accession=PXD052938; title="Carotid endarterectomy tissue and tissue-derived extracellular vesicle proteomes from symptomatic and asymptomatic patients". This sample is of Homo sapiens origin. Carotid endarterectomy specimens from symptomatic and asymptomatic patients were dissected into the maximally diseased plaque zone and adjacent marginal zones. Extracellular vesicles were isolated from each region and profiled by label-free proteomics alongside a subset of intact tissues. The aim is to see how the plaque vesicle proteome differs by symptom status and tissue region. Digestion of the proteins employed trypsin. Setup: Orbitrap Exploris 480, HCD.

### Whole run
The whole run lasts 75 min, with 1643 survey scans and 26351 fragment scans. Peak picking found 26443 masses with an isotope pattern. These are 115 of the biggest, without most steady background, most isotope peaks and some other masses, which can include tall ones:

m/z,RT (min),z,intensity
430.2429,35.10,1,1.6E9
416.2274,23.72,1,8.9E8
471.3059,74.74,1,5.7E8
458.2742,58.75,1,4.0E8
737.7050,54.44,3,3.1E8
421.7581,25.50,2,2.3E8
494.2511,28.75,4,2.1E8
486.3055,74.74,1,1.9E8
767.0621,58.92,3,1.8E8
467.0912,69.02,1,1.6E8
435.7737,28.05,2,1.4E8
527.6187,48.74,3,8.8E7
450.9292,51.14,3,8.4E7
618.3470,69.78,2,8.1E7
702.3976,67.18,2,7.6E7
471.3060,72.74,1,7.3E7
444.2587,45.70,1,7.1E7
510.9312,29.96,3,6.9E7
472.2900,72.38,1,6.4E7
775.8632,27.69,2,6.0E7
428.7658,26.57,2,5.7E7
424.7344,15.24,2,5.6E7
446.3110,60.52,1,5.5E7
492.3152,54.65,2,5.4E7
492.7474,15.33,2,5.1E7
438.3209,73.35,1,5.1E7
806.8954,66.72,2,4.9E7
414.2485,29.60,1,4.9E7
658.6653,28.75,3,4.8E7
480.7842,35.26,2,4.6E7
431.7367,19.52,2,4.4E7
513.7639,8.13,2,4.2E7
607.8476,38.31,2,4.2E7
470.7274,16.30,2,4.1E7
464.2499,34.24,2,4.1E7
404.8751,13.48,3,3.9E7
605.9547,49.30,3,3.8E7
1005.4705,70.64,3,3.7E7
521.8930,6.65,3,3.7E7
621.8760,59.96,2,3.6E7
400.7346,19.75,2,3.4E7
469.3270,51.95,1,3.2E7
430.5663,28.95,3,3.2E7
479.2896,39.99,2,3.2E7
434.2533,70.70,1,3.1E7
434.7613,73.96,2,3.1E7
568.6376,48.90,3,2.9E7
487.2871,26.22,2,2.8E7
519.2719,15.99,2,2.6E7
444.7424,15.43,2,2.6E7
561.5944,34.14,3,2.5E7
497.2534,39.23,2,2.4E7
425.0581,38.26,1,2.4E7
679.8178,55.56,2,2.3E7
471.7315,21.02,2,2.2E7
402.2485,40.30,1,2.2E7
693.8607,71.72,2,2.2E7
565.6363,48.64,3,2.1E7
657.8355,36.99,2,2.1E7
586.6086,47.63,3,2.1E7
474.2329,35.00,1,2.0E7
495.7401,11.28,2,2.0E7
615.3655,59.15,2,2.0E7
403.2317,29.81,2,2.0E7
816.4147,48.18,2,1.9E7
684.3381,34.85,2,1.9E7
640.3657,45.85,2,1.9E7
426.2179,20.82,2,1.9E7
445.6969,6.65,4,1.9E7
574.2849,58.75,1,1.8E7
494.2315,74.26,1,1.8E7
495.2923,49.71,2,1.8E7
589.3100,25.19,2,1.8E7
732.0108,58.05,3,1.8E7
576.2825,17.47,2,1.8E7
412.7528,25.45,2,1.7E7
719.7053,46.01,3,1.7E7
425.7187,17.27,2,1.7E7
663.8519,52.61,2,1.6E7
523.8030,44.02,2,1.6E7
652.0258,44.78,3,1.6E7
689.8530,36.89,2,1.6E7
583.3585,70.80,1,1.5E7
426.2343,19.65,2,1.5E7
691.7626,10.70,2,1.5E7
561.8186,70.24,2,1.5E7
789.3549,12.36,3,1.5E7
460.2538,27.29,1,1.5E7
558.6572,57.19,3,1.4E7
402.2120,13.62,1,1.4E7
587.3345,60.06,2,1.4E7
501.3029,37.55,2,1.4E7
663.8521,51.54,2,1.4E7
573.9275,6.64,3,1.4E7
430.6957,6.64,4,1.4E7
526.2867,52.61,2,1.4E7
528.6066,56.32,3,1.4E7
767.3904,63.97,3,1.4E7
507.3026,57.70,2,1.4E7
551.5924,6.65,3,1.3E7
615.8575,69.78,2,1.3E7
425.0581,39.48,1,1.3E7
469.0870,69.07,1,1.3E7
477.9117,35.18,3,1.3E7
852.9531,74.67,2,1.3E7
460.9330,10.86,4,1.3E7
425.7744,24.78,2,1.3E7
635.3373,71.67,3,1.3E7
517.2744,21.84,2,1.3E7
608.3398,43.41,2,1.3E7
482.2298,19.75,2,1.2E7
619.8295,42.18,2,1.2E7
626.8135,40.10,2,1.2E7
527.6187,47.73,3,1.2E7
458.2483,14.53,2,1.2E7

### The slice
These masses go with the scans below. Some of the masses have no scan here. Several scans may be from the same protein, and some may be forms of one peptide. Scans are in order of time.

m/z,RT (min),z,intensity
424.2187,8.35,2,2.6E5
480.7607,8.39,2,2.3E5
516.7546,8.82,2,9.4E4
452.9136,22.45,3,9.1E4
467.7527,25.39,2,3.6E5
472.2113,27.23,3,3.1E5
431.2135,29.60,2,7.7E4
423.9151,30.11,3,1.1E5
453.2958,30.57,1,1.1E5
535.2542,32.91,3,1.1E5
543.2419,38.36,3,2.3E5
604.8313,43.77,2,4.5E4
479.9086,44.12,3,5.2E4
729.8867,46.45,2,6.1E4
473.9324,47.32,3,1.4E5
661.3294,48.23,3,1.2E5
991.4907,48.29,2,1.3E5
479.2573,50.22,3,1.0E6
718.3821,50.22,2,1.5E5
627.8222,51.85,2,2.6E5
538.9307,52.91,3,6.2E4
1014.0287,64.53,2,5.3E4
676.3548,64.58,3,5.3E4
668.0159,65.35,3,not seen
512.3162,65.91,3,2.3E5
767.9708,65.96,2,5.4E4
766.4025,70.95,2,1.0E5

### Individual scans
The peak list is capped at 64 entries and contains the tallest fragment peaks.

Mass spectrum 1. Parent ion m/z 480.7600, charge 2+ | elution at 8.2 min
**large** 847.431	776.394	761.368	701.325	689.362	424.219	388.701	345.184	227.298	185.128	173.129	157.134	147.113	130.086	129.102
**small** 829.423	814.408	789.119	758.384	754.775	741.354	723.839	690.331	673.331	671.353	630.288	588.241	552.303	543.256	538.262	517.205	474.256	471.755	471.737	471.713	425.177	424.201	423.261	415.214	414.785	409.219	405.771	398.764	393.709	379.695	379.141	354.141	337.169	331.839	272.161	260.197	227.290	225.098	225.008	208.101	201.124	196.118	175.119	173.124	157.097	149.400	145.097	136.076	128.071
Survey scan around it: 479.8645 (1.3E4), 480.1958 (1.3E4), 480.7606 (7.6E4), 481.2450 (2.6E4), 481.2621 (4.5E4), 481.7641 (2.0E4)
Fragment matches: y1 at 147.113 | y2 at 260.197 | y3 at 423.261 | y4 at 552.303 | y5 at 689.362 | y5++ at 345.184 | y6 at 776.394 | y6++ at 388.701 | y7 at 847.431 | y7++ at 424.219 | b2 at 185.128 | b3 at 272.161 | b4 at 409.219 | b5 at 538.262 | b6 at 701.325 | b7 at 814.408 | y1-H2O at 129.102 | y1-NH3 at 130.086 | y5-H2O at 671.353 | y6-H2O at 758.384 | y6-H2O++ at 379.695 | y7-H2O at 829.423 | y7-H2O++ at 415.214 | a2 at 157.134 | a6 at 673.331 | prec-H2O++ at 471.755 | SH internal at 225.098 | SHE internal at 354.141 | ASHE internal at 425.177 | SHEY internal at 517.205 | HEYL internal at 543.256 | immonium Y at 136.076
Ranked matches:
* LASHEYLK (prob. 99%)
From: Lactadherin (MFGE8, Q08431)

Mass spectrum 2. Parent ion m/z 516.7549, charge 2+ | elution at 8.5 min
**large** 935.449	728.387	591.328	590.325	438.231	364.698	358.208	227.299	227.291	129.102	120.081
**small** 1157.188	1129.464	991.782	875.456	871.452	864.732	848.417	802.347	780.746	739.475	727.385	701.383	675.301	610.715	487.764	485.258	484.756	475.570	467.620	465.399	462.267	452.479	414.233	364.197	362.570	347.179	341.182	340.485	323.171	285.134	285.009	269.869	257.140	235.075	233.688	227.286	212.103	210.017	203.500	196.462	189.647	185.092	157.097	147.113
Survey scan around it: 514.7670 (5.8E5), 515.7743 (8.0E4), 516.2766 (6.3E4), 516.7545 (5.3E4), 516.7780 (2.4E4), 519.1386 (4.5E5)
Fragment matches: y1 at 147.113 | y3 at 358.208 | y6 at 701.383 | y7 at 848.417 | y8 at 935.449 | b2 at 185.092 | b6 at 675.301 | y1-H2O at 129.102 | y3-NH3 at 341.182 | y8-CH4SO at 871.452 | a2 at 157.097 | prec-CH4SO++ at 484.756 | prec-CH4SO++ iso1 at 485.258
Ranked matches:
* PSM(+15.99)TLEPNK (prob. 99%)
From: CD276 antigen (CD276, Q5ZPR3)

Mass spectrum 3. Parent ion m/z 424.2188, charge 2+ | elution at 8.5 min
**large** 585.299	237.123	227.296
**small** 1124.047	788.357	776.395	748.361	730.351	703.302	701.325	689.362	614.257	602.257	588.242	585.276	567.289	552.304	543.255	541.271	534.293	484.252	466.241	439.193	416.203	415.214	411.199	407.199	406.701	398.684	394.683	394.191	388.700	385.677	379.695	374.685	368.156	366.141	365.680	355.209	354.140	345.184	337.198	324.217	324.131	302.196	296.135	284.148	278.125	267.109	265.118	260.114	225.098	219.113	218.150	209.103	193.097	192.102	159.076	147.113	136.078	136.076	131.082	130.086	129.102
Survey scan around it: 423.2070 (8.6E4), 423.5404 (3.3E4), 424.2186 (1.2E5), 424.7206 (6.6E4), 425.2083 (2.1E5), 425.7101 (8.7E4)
Compared with scan 1, the neutral mass is about 113.08 Da lighter. The peaks in common include that scan's y1, y4, y5, y5++, y6 and y6++. Moved by the same mass: scan 1's b3 to 159.076 (b2 here), b4 to 296.135 (b3 here), b6 to 588.242 (b5 here), b7 to 701.325 (b6 here).
Fragment matches: y1 at 147.113 | y4 at 552.304 | y5 at 689.362 | y5++ at 345.184 | y6 at 776.395 | y6++ at 388.700 | b2 at 159.076 | b3 at 296.135 | b5 at 588.242 | b6 at 701.325 | y1-H2O at 129.102 | y1-NH3 at 130.086 | y4-H2O at 534.293 | y6-H2O++ at 379.695 | b3-H2O at 278.125 | a2 at 131.082 | prec-H2O++ at 415.214 | immonium Y at 136.076
Ranked matches:
* ASHEYLK (prob. 95%)
From: Lactadherin (MFGE8, Q08431)

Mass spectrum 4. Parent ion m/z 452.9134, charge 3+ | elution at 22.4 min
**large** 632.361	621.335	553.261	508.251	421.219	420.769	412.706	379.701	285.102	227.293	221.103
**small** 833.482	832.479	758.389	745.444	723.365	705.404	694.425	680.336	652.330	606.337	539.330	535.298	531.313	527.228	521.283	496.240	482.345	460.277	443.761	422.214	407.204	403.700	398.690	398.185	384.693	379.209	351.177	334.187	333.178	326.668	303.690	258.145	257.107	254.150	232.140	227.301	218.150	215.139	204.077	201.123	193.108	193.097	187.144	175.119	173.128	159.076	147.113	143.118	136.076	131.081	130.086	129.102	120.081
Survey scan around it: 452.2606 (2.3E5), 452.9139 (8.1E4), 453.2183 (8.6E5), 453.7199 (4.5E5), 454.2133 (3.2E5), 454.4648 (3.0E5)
Fragment matches: y1 at 147.113 | y3 at 333.178 | y4 at 496.240 | y5 at 553.261 | y6 at 652.330 | y6++ at 326.668 | y7 at 723.365 | b3 at 351.177 | b4 at 422.214 | b5 at 521.283 | b7 at 705.404 | y1-H2O at 129.102 | y1-NH3 at 130.086 | y2-H2O at 258.145 | immonium Y at 136.076
Ranked matches:
* VNHAVLAVGYGEK (prob. 99%)
From: Pro-cathepsin H (CTSH, P09668)

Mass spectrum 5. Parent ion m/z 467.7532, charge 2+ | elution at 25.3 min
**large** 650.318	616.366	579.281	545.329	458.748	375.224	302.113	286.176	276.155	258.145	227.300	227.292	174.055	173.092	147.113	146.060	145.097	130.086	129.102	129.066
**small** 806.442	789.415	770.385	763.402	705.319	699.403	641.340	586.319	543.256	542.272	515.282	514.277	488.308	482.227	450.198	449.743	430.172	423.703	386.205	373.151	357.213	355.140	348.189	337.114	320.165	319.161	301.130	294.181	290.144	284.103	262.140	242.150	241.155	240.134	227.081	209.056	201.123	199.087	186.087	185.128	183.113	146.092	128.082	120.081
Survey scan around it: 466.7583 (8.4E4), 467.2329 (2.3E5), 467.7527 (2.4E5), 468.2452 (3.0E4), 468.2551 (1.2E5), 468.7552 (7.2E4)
Fragment matches: y1 at 147.113 | y2 at 276.155 | y3 at 375.224 | y4 at 488.308 | y5 at 545.329 | y6 at 616.366 | y7 at 806.442 | y1-H2O at 129.102 | y1-NH3 at 130.086 | y2-H2O at 258.145 | y3-H2O at 357.213 | y7-NH3 at 789.415 | b2-H2O at 301.130 | b2-NH3 at 302.113 | b3-NH3 at 373.151 | b4-NH3 at 430.172 | b5-H2O at 542.272 | b5-NH3 at 543.256 | b6-H2O at 641.340 | b7-H2O at 770.385 | prec-H2O++ at 458.748 | AG internal at 129.066 | AGL internal at 242.150
Ranked matches:
* QW(+3.99)AGLVEK (prob. 90%)
From: Apolipoprotein E (APOE, P02649)

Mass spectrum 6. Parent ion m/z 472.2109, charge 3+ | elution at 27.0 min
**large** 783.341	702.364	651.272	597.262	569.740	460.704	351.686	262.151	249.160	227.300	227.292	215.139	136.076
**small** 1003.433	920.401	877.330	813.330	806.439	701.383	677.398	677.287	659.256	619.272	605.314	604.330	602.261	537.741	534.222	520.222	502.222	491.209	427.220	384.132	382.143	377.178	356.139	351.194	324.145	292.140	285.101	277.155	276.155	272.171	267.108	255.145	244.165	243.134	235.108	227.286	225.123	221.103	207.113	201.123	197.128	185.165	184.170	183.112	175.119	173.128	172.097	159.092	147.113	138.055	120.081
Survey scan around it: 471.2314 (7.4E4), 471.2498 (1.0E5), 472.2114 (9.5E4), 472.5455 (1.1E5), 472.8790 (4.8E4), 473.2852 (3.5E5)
Fragment matches: y1 at 175.119 | y2 at 262.151 | y3 at 377.178 | y5 at 597.262 | y6 at 783.341 | y7 at 920.401 | y7++ at 460.704 | y8++ at 534.222 | y9++ at 569.740 | y10++ at 651.272 | b2 at 277.155 | y8-CH4SO at 1003.433 | y8-CH4SO++ at 502.222 | y9-CH4SO++ at 537.741 | y10-CH4SO++ at 619.272 | a2 at 249.160 | AM(+15.99)H internal at 356.139 | YAM(+15.99) internal at 382.143 | immonium Y at 136.076 | immonium W at 159.092
Ranked matches:
* IYAM(+15.99)HWGYDSR (prob. 99%)
From: Guanine nucleotide-binding protein subunit beta-4 (GNB4, Q9HAV0)

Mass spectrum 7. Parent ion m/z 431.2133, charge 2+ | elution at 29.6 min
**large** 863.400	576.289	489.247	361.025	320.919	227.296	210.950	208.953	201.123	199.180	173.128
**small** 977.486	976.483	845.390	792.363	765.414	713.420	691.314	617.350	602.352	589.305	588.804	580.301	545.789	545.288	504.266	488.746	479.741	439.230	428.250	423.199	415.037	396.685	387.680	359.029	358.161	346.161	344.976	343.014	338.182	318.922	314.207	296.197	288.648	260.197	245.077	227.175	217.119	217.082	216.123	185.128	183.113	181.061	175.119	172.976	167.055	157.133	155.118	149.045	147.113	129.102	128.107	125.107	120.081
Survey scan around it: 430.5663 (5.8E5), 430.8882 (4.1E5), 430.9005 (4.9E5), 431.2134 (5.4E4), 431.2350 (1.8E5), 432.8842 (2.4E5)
Fragment matches: y1 at 147.113 | y2 at 260.197 | y4 at 504.266 | y5 at 617.350 | b2 at 245.077 | b3 at 358.161 | y1-H2O at 129.102 | a2 at 217.082
Ranked matches:
* DELDELK (prob. 90%)
From: Plastin-3 (PLS3, P13797)
Probable co-eluting peptide: LSIIATDHTYR, 3+, precursor 430.57. Ions: y1 at 175.119 | b2 at 201.123 | b3 at 314.207 | y2 at 338.182 | y3 at 439.230 | y4 at 576.289 | y5 at 691.314 | y6 at 792.363 | y7 at 863.400 | y8 at 976.483

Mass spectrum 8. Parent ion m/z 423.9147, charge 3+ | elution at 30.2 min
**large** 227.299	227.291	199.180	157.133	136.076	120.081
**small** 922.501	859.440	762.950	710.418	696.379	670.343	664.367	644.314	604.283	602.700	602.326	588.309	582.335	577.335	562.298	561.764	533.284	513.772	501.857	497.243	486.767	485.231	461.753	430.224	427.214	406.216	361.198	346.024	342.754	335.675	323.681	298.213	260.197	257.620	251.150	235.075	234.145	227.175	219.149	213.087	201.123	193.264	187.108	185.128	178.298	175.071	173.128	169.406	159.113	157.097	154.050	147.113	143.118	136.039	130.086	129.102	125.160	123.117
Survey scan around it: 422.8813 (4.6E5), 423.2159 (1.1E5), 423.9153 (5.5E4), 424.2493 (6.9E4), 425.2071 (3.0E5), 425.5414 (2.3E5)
Fragment matches: y1 at 147.113 | y2 at 260.197 | y5 at 582.335 | y6 at 696.379 | y7 at 859.440 | y7++ at 430.224 | y8++ at 486.767 | b2 at 227.175 | b3 at 298.213 | y1-H2O at 129.102 | y1-NH3 at 130.086 | y9-NH3++ at 513.772 | a2 at 199.180 | immonium Y at 136.076
Ranked matches:
* LLALYNQGHIK (prob. 99%)
From: Synaptic vesicle membrane protein VAT-1 homolog (VAT1, Q99536)

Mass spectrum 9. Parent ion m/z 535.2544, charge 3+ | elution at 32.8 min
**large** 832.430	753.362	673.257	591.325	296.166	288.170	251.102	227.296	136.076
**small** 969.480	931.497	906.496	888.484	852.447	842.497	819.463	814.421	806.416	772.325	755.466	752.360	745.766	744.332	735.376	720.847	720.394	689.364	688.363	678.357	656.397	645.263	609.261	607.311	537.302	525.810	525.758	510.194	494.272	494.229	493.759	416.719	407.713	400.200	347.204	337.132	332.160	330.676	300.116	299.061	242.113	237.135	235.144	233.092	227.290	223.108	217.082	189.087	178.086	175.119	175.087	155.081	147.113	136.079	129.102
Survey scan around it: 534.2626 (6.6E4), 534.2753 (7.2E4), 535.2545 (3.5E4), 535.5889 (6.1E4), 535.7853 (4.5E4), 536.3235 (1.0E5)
Fragment matches: y1 at 175.119 | y3 at 347.204 | y4 at 494.272 | y5 at 591.325 | y5++ at 296.166 | y6 at 678.357 | y7 at 735.376 | y8 at 832.430 | y8++ at 416.719 | y9 at 931.497 | y13++ at 720.847 | b5 at 673.257 | b5++ at 337.132 | b6 at 772.325 | y6-H2O++ at 330.676 | y8-H2O at 814.421 | y8-H2O++ at 407.713 | a2 at 251.102 | a5 at 645.263 | a6 at 744.332 | PG internal at 155.081 | HV internal at 237.135 | PGS internal at 242.113 | SPF internal at 332.160 | N(+0.98)EQH internal at 510.194 | immonium Y at 136.076
Ranked matches:
* YN(+0.98)EQHVPGSPFTAR (prob. 90%)
* YNEQ(+0.98)HVPGSPFTAR (prob. 10%)
From: Filamin-A (FLNA, P21333)

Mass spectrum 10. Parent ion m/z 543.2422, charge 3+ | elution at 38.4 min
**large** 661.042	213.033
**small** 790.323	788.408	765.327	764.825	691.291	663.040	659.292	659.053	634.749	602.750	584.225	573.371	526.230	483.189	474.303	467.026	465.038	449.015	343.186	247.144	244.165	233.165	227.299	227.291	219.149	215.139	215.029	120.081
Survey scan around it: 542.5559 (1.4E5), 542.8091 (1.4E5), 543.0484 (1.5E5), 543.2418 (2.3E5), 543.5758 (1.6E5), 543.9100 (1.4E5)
Fragment matches: y2 at 244.165 | y6 at 790.323 | y9++ at 584.225 | y10++ at 634.749 | y11++ at 691.291 | y12++ at 764.825 | b2 at 247.144 | y10-CH4SO++ at 602.750 | y11-CH4SO++ at 659.292 | a2 at 219.149 | immonium F at 120.081 | y12++ iso1 at 765.327
Ranked matches:
* VFITDDFHDM(+15.99)M(+15.99)PK (prob. 90%)
From: Endoplasmin (HSP90B1, P14625)

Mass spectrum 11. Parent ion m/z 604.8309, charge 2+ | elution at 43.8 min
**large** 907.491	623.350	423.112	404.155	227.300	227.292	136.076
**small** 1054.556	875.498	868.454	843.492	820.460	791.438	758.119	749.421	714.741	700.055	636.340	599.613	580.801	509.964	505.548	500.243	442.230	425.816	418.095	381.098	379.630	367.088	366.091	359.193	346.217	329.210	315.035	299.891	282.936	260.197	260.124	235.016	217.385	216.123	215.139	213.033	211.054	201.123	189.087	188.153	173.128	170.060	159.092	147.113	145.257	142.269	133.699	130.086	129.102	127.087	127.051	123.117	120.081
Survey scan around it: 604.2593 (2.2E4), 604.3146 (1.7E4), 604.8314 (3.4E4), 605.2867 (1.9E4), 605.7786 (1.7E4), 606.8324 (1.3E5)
Fragment matches: y1 at 147.113 | y5 at 636.340 | y6 at 749.421 | y7 at 820.460 | y8 at 907.491 | b2 at 189.087 | y1-H2O at 129.102 | y1-NH3 at 130.086 | y8-CH4SO at 843.492 | b5-H2O at 442.230
Ranked matches:
* TSLSALTQLM(+15.99)K (prob. 90%)
From: Syntaxin-binding protein 3 (STXBP3, O00186)

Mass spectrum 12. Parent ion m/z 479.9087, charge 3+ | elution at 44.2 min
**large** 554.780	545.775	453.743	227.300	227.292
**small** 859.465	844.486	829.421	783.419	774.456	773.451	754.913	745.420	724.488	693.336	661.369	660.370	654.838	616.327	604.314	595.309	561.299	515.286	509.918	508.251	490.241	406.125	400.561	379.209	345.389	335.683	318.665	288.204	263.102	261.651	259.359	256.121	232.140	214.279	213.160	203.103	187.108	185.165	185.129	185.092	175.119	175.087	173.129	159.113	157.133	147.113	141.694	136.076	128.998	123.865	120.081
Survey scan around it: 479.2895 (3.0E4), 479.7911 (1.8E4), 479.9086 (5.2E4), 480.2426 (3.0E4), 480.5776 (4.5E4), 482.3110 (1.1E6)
Fragment matches: y1 at 175.119 | y2 at 232.140 | y3 at 379.209 | y4 at 508.251 | y7++ at 453.743 | y8++ at 554.780 | y9++ at 604.314 | y10++ at 654.838 | y4-H2O at 490.241 | y8-H2O++ at 545.775 | y9-H2O++ at 595.309 | b6-H2O at 783.419 | a2 at 203.103 | immonium F at 120.081
Ranked matches:
* ETVW(+15.99)RLEEFGR (prob. 90%)
From: HLA class II histocompatibility antigen, DR alpha chain (HLA-DRA, P01903)

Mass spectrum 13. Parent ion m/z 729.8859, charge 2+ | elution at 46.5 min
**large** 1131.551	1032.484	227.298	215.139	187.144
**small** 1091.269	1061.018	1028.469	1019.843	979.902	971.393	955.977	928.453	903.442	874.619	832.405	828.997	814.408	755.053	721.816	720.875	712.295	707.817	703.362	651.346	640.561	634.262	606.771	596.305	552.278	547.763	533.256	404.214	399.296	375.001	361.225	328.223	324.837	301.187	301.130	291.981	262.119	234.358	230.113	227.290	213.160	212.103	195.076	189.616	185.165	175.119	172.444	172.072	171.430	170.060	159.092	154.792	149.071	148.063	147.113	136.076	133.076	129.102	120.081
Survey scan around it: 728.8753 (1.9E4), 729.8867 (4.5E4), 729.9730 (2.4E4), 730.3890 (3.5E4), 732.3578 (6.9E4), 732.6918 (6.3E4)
Fragment matches: y1 at 147.113 | y3 at 404.214 | y4 at 533.256 | y6 at 703.362 | y7 at 832.405 | y8 at 903.442 | y9 at 1032.484 | y10 at 1131.551 | b2 at 215.139 | b3 at 328.223 | y1-H2O at 129.102 | a2 at 187.144 | prec-H2O++ at 720.875
Ranked matches:
* TLLVEAEGIEQEK (prob. 99%)
From: Pregnancy zone protein (PZP, P20742)

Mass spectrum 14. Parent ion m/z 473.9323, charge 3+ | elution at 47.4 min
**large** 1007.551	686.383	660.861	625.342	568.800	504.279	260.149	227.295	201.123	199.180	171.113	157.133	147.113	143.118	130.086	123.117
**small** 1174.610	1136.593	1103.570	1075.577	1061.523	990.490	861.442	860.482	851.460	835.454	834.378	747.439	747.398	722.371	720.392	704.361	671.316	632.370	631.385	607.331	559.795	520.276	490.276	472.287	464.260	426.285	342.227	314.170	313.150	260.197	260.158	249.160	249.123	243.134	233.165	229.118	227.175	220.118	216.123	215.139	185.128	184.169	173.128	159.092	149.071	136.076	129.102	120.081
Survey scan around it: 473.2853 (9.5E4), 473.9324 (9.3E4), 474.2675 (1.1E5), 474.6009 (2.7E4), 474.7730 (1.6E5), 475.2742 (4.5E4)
Fragment matches: y1 at 147.113 | y2 at 260.197 | y5 at 632.370 | y6 at 747.398 | y7 at 860.482 | y8 at 1007.551 | y8++ at 504.279 | y9 at 1136.593 | y9++ at 568.800 | y10++ at 625.342 | y11++ at 660.861 | b2 at 171.113 | y1-H2O at 129.102 | y1-NH3 at 130.086 | y9-H2O++ at 559.795 | a2 at 143.118 | AL-CO internal at 157.133 | SI-CO internal at 173.128 | AL internal at 185.128 | SI internal at 201.123 | LE-CO internal at 215.139 | LD internal at 229.118 | LE internal at 243.134 | ALE internal at 314.170 | immonium F at 120.081
Ranked matches:
* VALEFLDRESIK (prob. 99%)
From: Filamin-A (FLNA, P21333) (or a close relative)

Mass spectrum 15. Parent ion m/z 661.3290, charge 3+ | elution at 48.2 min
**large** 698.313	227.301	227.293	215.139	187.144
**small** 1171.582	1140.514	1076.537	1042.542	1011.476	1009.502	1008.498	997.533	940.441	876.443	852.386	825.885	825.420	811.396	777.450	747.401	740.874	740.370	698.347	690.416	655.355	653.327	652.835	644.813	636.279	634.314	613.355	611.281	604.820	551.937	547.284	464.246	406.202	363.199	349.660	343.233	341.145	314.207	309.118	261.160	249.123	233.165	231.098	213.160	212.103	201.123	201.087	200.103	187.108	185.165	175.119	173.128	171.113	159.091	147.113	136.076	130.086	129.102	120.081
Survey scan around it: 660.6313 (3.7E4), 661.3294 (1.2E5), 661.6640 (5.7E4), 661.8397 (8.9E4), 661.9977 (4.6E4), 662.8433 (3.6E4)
Fragment matches: y1 at 175.119 | y3 at 363.199 | y4 at 464.246 | y5 at 611.281 | y6 at 698.313 | y6++ at 349.660 | y7 at 811.396 | y7++ at 406.202 | y8 at 940.441 | y9 at 1011.476 | y10 at 1140.514 | b2 at 215.139 | b3 at 314.207 | b6 at 613.355 | b11 at 1042.542 | b12 at 1171.582 | y5-CH4SO at 547.284 | y6-CH4SO at 634.314 | y6-NH3++ at 341.145 | y7-CH4SO at 747.401 | y8-CH4SO at 876.443 | y16-H2O++ at 825.885 | a2 at 187.144
Ranked matches:
* TLVLGEGATEAEISM(+15.99)TSTR (prob. 99%)
From: Protein AMBP (AMBP, P02760)

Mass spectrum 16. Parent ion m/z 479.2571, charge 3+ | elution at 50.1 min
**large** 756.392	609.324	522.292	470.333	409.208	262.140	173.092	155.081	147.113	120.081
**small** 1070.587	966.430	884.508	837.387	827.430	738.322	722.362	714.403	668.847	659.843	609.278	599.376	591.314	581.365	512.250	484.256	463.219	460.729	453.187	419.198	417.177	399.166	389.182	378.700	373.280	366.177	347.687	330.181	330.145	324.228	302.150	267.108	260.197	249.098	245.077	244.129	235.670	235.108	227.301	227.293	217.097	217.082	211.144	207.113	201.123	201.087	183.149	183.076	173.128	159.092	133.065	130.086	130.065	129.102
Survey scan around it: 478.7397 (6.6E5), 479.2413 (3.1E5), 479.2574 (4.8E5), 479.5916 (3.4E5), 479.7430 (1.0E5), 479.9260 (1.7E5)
Fragment matches: y1 at 147.113 | y2 at 260.197 | y3 at 373.280 | y4 at 470.333 | y4++ at 235.670 | y5 at 599.376 | y6 at 714.403 | y8 at 884.508 | y9 at 1070.587 | y11++ at 668.847 | b3 at 366.177 | b5 at 609.278 | b6 at 722.362 | b7 at 837.387 | b7++ at 419.198 | b8 at 966.430 | y1-H2O at 129.102 | y1-NH3 at 130.086 | y5-H2O at 581.365 | y11-H2O++ at 659.843 | a2 at 201.123 | PLL internal at 324.228 | EHW internal at 453.187 | immonium W at 159.092
Ranked matches:
* VEHWGLDEPLLK (prob. 99%)
From: HLA class II histocompatibility antigen, DR alpha chain (HLA-DRA, P01903) (or a close relative)
Probable co-eluting peptide: EAFSLFDK, 2+, precursor 478.74. Ions: b2 at 201.087 | y2 at 262.140 | y3 at 409.208 | y4 at 522.292 | y5 at 609.324 | y6 at 756.392 | y7 at 827.430

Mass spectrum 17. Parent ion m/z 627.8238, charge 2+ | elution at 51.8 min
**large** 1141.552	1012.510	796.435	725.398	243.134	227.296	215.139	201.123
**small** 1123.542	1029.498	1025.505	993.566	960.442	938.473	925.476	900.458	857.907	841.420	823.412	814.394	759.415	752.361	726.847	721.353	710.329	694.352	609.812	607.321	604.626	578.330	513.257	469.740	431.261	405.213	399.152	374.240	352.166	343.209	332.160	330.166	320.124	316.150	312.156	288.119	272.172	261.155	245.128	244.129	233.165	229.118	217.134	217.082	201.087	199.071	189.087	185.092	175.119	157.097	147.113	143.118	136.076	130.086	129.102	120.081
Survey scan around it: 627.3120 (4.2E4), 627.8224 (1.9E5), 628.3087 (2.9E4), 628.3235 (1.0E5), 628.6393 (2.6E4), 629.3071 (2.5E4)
Fragment matches: y1 at 147.113 | y2 at 261.155 | y3 at 374.240 | y4 at 431.261 | y5 at 578.330 | y6 at 725.398 | y7 at 796.435 | y8 at 925.476 | y9 at 1012.510 | y10 at 1141.552 | b2 at 243.134 | b3 at 330.166 | y1-H2O at 129.102 | y1-NH3 at 130.086 | y2-NH3 at 244.129 | y10-H2O at 1123.542 | b3-H2O at 312.156 | a2 at 215.139 | ES-CO internal at 189.087 | ES-H2O internal at 199.071 | EA internal at 201.087 | ES internal at 217.082 | SEA internal at 288.119 | FFG internal at 352.166 | immonium F at 120.081
Ranked matches:
* IESEAFFGLNK (prob. 99%)
From: Leucine-rich repeat-containing protein 17 (LRRC17, Q8N6Y2)
Probable co-eluting peptide: DISPFSYTAPR, 2+, precursor 627.31. Ions: y1 at 175.119 | b2 at 229.118 | y2 at 272.172 | b3 at 316.150 | y3 at 343.209 | y5 at 607.321 | y6 at 694.352 | y7 at 841.420 | y8 at 938.473 | y9 at 1025.505

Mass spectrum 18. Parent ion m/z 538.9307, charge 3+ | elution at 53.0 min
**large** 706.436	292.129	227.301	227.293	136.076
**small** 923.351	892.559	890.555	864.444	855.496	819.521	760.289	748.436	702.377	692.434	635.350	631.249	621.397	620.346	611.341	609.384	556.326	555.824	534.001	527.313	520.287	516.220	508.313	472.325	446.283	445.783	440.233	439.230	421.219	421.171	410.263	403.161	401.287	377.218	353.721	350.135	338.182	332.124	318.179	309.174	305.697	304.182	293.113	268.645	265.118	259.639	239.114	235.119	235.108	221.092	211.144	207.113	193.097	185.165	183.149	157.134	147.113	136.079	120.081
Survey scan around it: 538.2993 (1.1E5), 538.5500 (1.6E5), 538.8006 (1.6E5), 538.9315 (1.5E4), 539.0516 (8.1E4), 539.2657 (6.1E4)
Fragment matches: y1 at 147.113 | y4 at 508.313 | y5 at 621.397 | y6 at 692.434 | y7 at 855.496 | b2 at 239.114 | b4 at 516.220 | b5 at 631.249 | b6 at 760.289 | b7 at 923.351 | immonium F at 120.081 | immonium Y at 136.076
Ranked matches:
* HTNYDEYAIFLTK (prob. 90%)
From: Protein AMBP (AMBP, P02760)

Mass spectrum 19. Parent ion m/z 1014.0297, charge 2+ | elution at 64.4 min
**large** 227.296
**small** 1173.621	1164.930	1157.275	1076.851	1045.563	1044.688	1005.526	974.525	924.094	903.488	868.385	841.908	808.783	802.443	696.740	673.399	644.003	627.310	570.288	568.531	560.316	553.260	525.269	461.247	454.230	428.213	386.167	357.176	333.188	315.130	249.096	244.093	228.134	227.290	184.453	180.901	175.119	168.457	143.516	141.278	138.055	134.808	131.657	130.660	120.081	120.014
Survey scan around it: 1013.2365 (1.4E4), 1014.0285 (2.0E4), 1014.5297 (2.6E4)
Fragment matches: y1 at 175.119 | y3 at 333.188 | y4 at 461.247 | y5 at 560.316 | y6 at 673.399 | y7 at 802.443 | y8 at 903.488 | y9 at 974.525 | y10 at 1045.563 | y11 at 1173.621 | b2 at 228.134 | b3 at 357.176 | b4 at 428.213 | b6 at 570.288 | b7 at 627.310 | b6-NH3 at 553.260 | NEA internal at 315.130 | NEAA internal at 386.167
Ranked matches:
* LNEAAAGLNQAATELVQASR (prob. 99%)
From: Talin-1 (TLN1, Q9Y490)

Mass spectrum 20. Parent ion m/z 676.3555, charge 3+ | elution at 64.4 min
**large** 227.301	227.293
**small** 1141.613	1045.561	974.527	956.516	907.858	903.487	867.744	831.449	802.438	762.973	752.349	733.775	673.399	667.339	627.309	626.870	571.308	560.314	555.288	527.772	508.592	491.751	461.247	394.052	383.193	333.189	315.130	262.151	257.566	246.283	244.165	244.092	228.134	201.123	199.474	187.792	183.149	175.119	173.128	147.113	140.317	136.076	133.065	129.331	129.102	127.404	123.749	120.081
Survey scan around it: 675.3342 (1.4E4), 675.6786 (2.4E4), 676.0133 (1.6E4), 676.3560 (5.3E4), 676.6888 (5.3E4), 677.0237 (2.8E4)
Same neutral mass as scan 19, at another charge and at about the same time. Recurring here: that scan's y3, y4, y5, y6, y7, y8, y9 and y10.
Fragment matches: y1 at 175.119 | y2 at 262.151 | y3 at 333.189 | y4 at 461.247 | y5 at 560.314 | y6 at 673.399 | y7 at 802.438 | y8 at 903.487 | y9 at 974.527 | y10 at 1045.561 | b2 at 228.134 | b7 at 627.309 | y9-H2O at 956.516 | NEA internal at 315.130
Ranked matches:
* LNEAAAGLNQAATELVQASR (prob. 99%)
From: Talin-1 (TLN1, Q9Y490)

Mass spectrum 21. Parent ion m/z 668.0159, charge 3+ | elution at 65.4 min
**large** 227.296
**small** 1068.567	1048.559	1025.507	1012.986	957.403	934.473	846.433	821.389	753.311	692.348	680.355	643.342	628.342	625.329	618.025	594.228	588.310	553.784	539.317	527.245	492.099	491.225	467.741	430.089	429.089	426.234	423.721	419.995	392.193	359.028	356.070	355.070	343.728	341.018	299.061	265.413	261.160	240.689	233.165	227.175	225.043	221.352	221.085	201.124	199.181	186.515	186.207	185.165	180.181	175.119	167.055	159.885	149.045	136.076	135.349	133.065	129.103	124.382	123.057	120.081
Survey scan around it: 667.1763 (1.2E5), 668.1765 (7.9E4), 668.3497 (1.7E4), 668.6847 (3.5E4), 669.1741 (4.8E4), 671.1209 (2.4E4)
Fragment matches: y1 at 175.119 | y6 at 692.348 | y7 at 821.389 | y8 at 934.473 | y8++ at 467.741 | y10++ at 588.310 | y12++ at 680.355 | b7 at 643.342 | b11 at 1068.567 | b6-NH3 at 527.245 | b7-H2O at 625.329
Ranked matches:
* STGLNAVPSQILEGQW(+3.99)AAR (prob. 35%)
* something else (prob. 65%)
From: Integrin alpha-V (ITGAV, P06756), if the peptide is right

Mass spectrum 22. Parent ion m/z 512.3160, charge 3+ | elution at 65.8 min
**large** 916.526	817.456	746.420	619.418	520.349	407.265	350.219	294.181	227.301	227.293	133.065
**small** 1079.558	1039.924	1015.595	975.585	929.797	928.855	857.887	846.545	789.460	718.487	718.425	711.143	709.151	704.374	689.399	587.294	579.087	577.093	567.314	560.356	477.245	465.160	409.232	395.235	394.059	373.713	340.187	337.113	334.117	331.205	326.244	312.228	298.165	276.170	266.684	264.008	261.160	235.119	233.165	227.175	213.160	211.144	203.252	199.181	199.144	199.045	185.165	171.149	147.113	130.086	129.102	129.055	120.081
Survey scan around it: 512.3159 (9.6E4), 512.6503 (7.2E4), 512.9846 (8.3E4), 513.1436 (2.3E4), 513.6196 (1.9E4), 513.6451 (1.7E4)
Fragment matches: y1 at 147.113 | y2 at 294.181 | y3 at 407.265 | y4 at 520.349 | y5 at 619.418 | y6 at 718.487 | y8 at 846.545 | y9 at 975.585 | b2 at 213.160 | b3 at 350.219 | b5 at 560.356 | b6 at 689.399 | b7 at 746.420 | b7++ at 373.713 | b8 at 817.456 | b8++ at 409.232 | b9 at 916.526 | b10 at 1015.595 | y1-H2O at 129.102 | y1-NH3 at 130.086 | y2-H2O at 276.170 | a2 at 185.165 | a7 at 718.425 | a8 at 789.460 | VV-CO internal at 171.149 | VV internal at 199.144 | II-CO internal at 199.181 | PL internal at 211.144 | II internal at 227.175 | IF-CO internal at 233.165 | HP internal at 235.119 | IF internal at 261.160 | VVI internal at 312.228 | VII internal at 326.244 | PLE internal at 340.187 | HPLE internal at 477.245 | PLEGAV internal at 567.314 | immonium F at 120.081
Ranked matches:
* VLHPLEGAVVIIFK (prob. 99%)
From: CD166 antigen (ALCAM, Q13740)

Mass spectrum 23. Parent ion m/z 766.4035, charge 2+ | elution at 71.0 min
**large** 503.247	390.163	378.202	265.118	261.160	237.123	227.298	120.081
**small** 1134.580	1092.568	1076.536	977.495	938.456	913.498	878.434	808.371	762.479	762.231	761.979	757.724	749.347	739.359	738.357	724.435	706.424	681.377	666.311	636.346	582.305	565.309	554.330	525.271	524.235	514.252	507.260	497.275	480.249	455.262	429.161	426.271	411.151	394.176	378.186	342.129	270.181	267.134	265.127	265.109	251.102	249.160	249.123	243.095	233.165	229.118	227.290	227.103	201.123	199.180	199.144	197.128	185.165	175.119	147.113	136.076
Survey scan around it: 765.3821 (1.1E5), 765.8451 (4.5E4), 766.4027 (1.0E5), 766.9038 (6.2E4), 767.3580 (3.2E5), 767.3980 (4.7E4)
Fragment matches: y2 at 267.134 | y7 at 808.371 | b2 at 199.144 | b3 at 270.181 | b5 at 455.262 | b6 at 554.330 | b8 at 724.435 | y2-H2O at 249.123 | b8-H2O at 706.424 | immonium F at 120.081
Ranked matches:
* VVAQGVGIPEDSIFT (prob. 90%)
From: Protein AMBP (AMBP, P02760)

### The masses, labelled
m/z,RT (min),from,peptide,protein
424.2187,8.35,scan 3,ASHEYLK,MFGE8
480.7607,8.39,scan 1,LASHEYLK,MFGE8
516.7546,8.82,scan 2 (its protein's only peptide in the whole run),PSM(+15.99)TLEPNK,CD276 (rests on one peptide)
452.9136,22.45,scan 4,VNHAVLAVGYGEK,CTSH
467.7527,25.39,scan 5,QW(+3.99)AGLVEK,APOE
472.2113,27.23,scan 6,IYAM(+15.99)HWGYDSR,GNB4
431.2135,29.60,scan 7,DELDELK,PLS3
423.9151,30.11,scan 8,LLALYNQGHIK,VAT1
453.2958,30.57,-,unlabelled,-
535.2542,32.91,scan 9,YN(+0.98)EQHVPGSPFTAR (site uncertain),FLNA
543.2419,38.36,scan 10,VFITDDFHDM(+15.99)M(+15.99)PK,HSP90B1
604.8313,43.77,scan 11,TSLSALTQLM(+15.99)K,STXBP3
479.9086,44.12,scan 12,ETVW(+15.99)RLEEFGR,HLA-DRA
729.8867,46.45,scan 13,TLLVEAEGIEQEK,PZP
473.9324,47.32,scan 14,VALEFLDRESIK,FLNA (or a close relative)
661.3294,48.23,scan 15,TLVLGEGATEAEISM(+15.99)TSTR,AMBP
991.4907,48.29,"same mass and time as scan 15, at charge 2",TLVLGEGATEAEISM(+15.99)TSTR,AMBP
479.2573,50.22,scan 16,VEHWGLDEPLLK,HLA-DRA (or a close relative)
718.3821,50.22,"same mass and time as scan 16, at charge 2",VEHWGLDEPLLK,HLA-DRA (or a close relative)
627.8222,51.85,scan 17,IESEAFFGLNK,LRRC17
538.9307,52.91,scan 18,HTNYDEYAIFLTK,AMBP
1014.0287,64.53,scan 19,LNEAAAGLNQAATELVQASR,TLN1
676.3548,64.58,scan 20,LNEAAAGLNQAATELVQASR,TLN1
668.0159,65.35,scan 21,STGLNAVPSQILEGQW(+3.99)AAR (only a guess),"ITGAV, if the peptide is right"
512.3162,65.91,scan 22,VLHPLEGAVVIIFK,ALCAM
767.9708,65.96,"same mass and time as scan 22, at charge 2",VLHPLEGAVVIIFK,ALCAM
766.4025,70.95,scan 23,VVAQGVGIPEDSIFT,AMBP

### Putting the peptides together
- Scans 1 and 3: 2 peptides of Lactadherin (MFGE8, Q08431). These scans cover residues 149-156 of its 387 residues.
- Scans 9 and 14: 2 peptides of Filamin-A (FLNA, P21333). These scans cover residues 109-120 and 1938-1951 of its 2647 residues. 1 of the peptides could also come from a close relative.
- Scans 12 and 16: 2 peptides of HLA class II histocompatibility antigen, DR alpha chain (HLA-DRA, P01903). These scans cover residues 65-75 and 190-201 of its 254 residues. 1 of the peptides could also come from a close relative.
- Scans 15, 18 and 23: 3 peptides of Protein AMBP (AMBP, P02760). These scans cover residues 67-85, 124-136 and 167-181 of its 352 residues.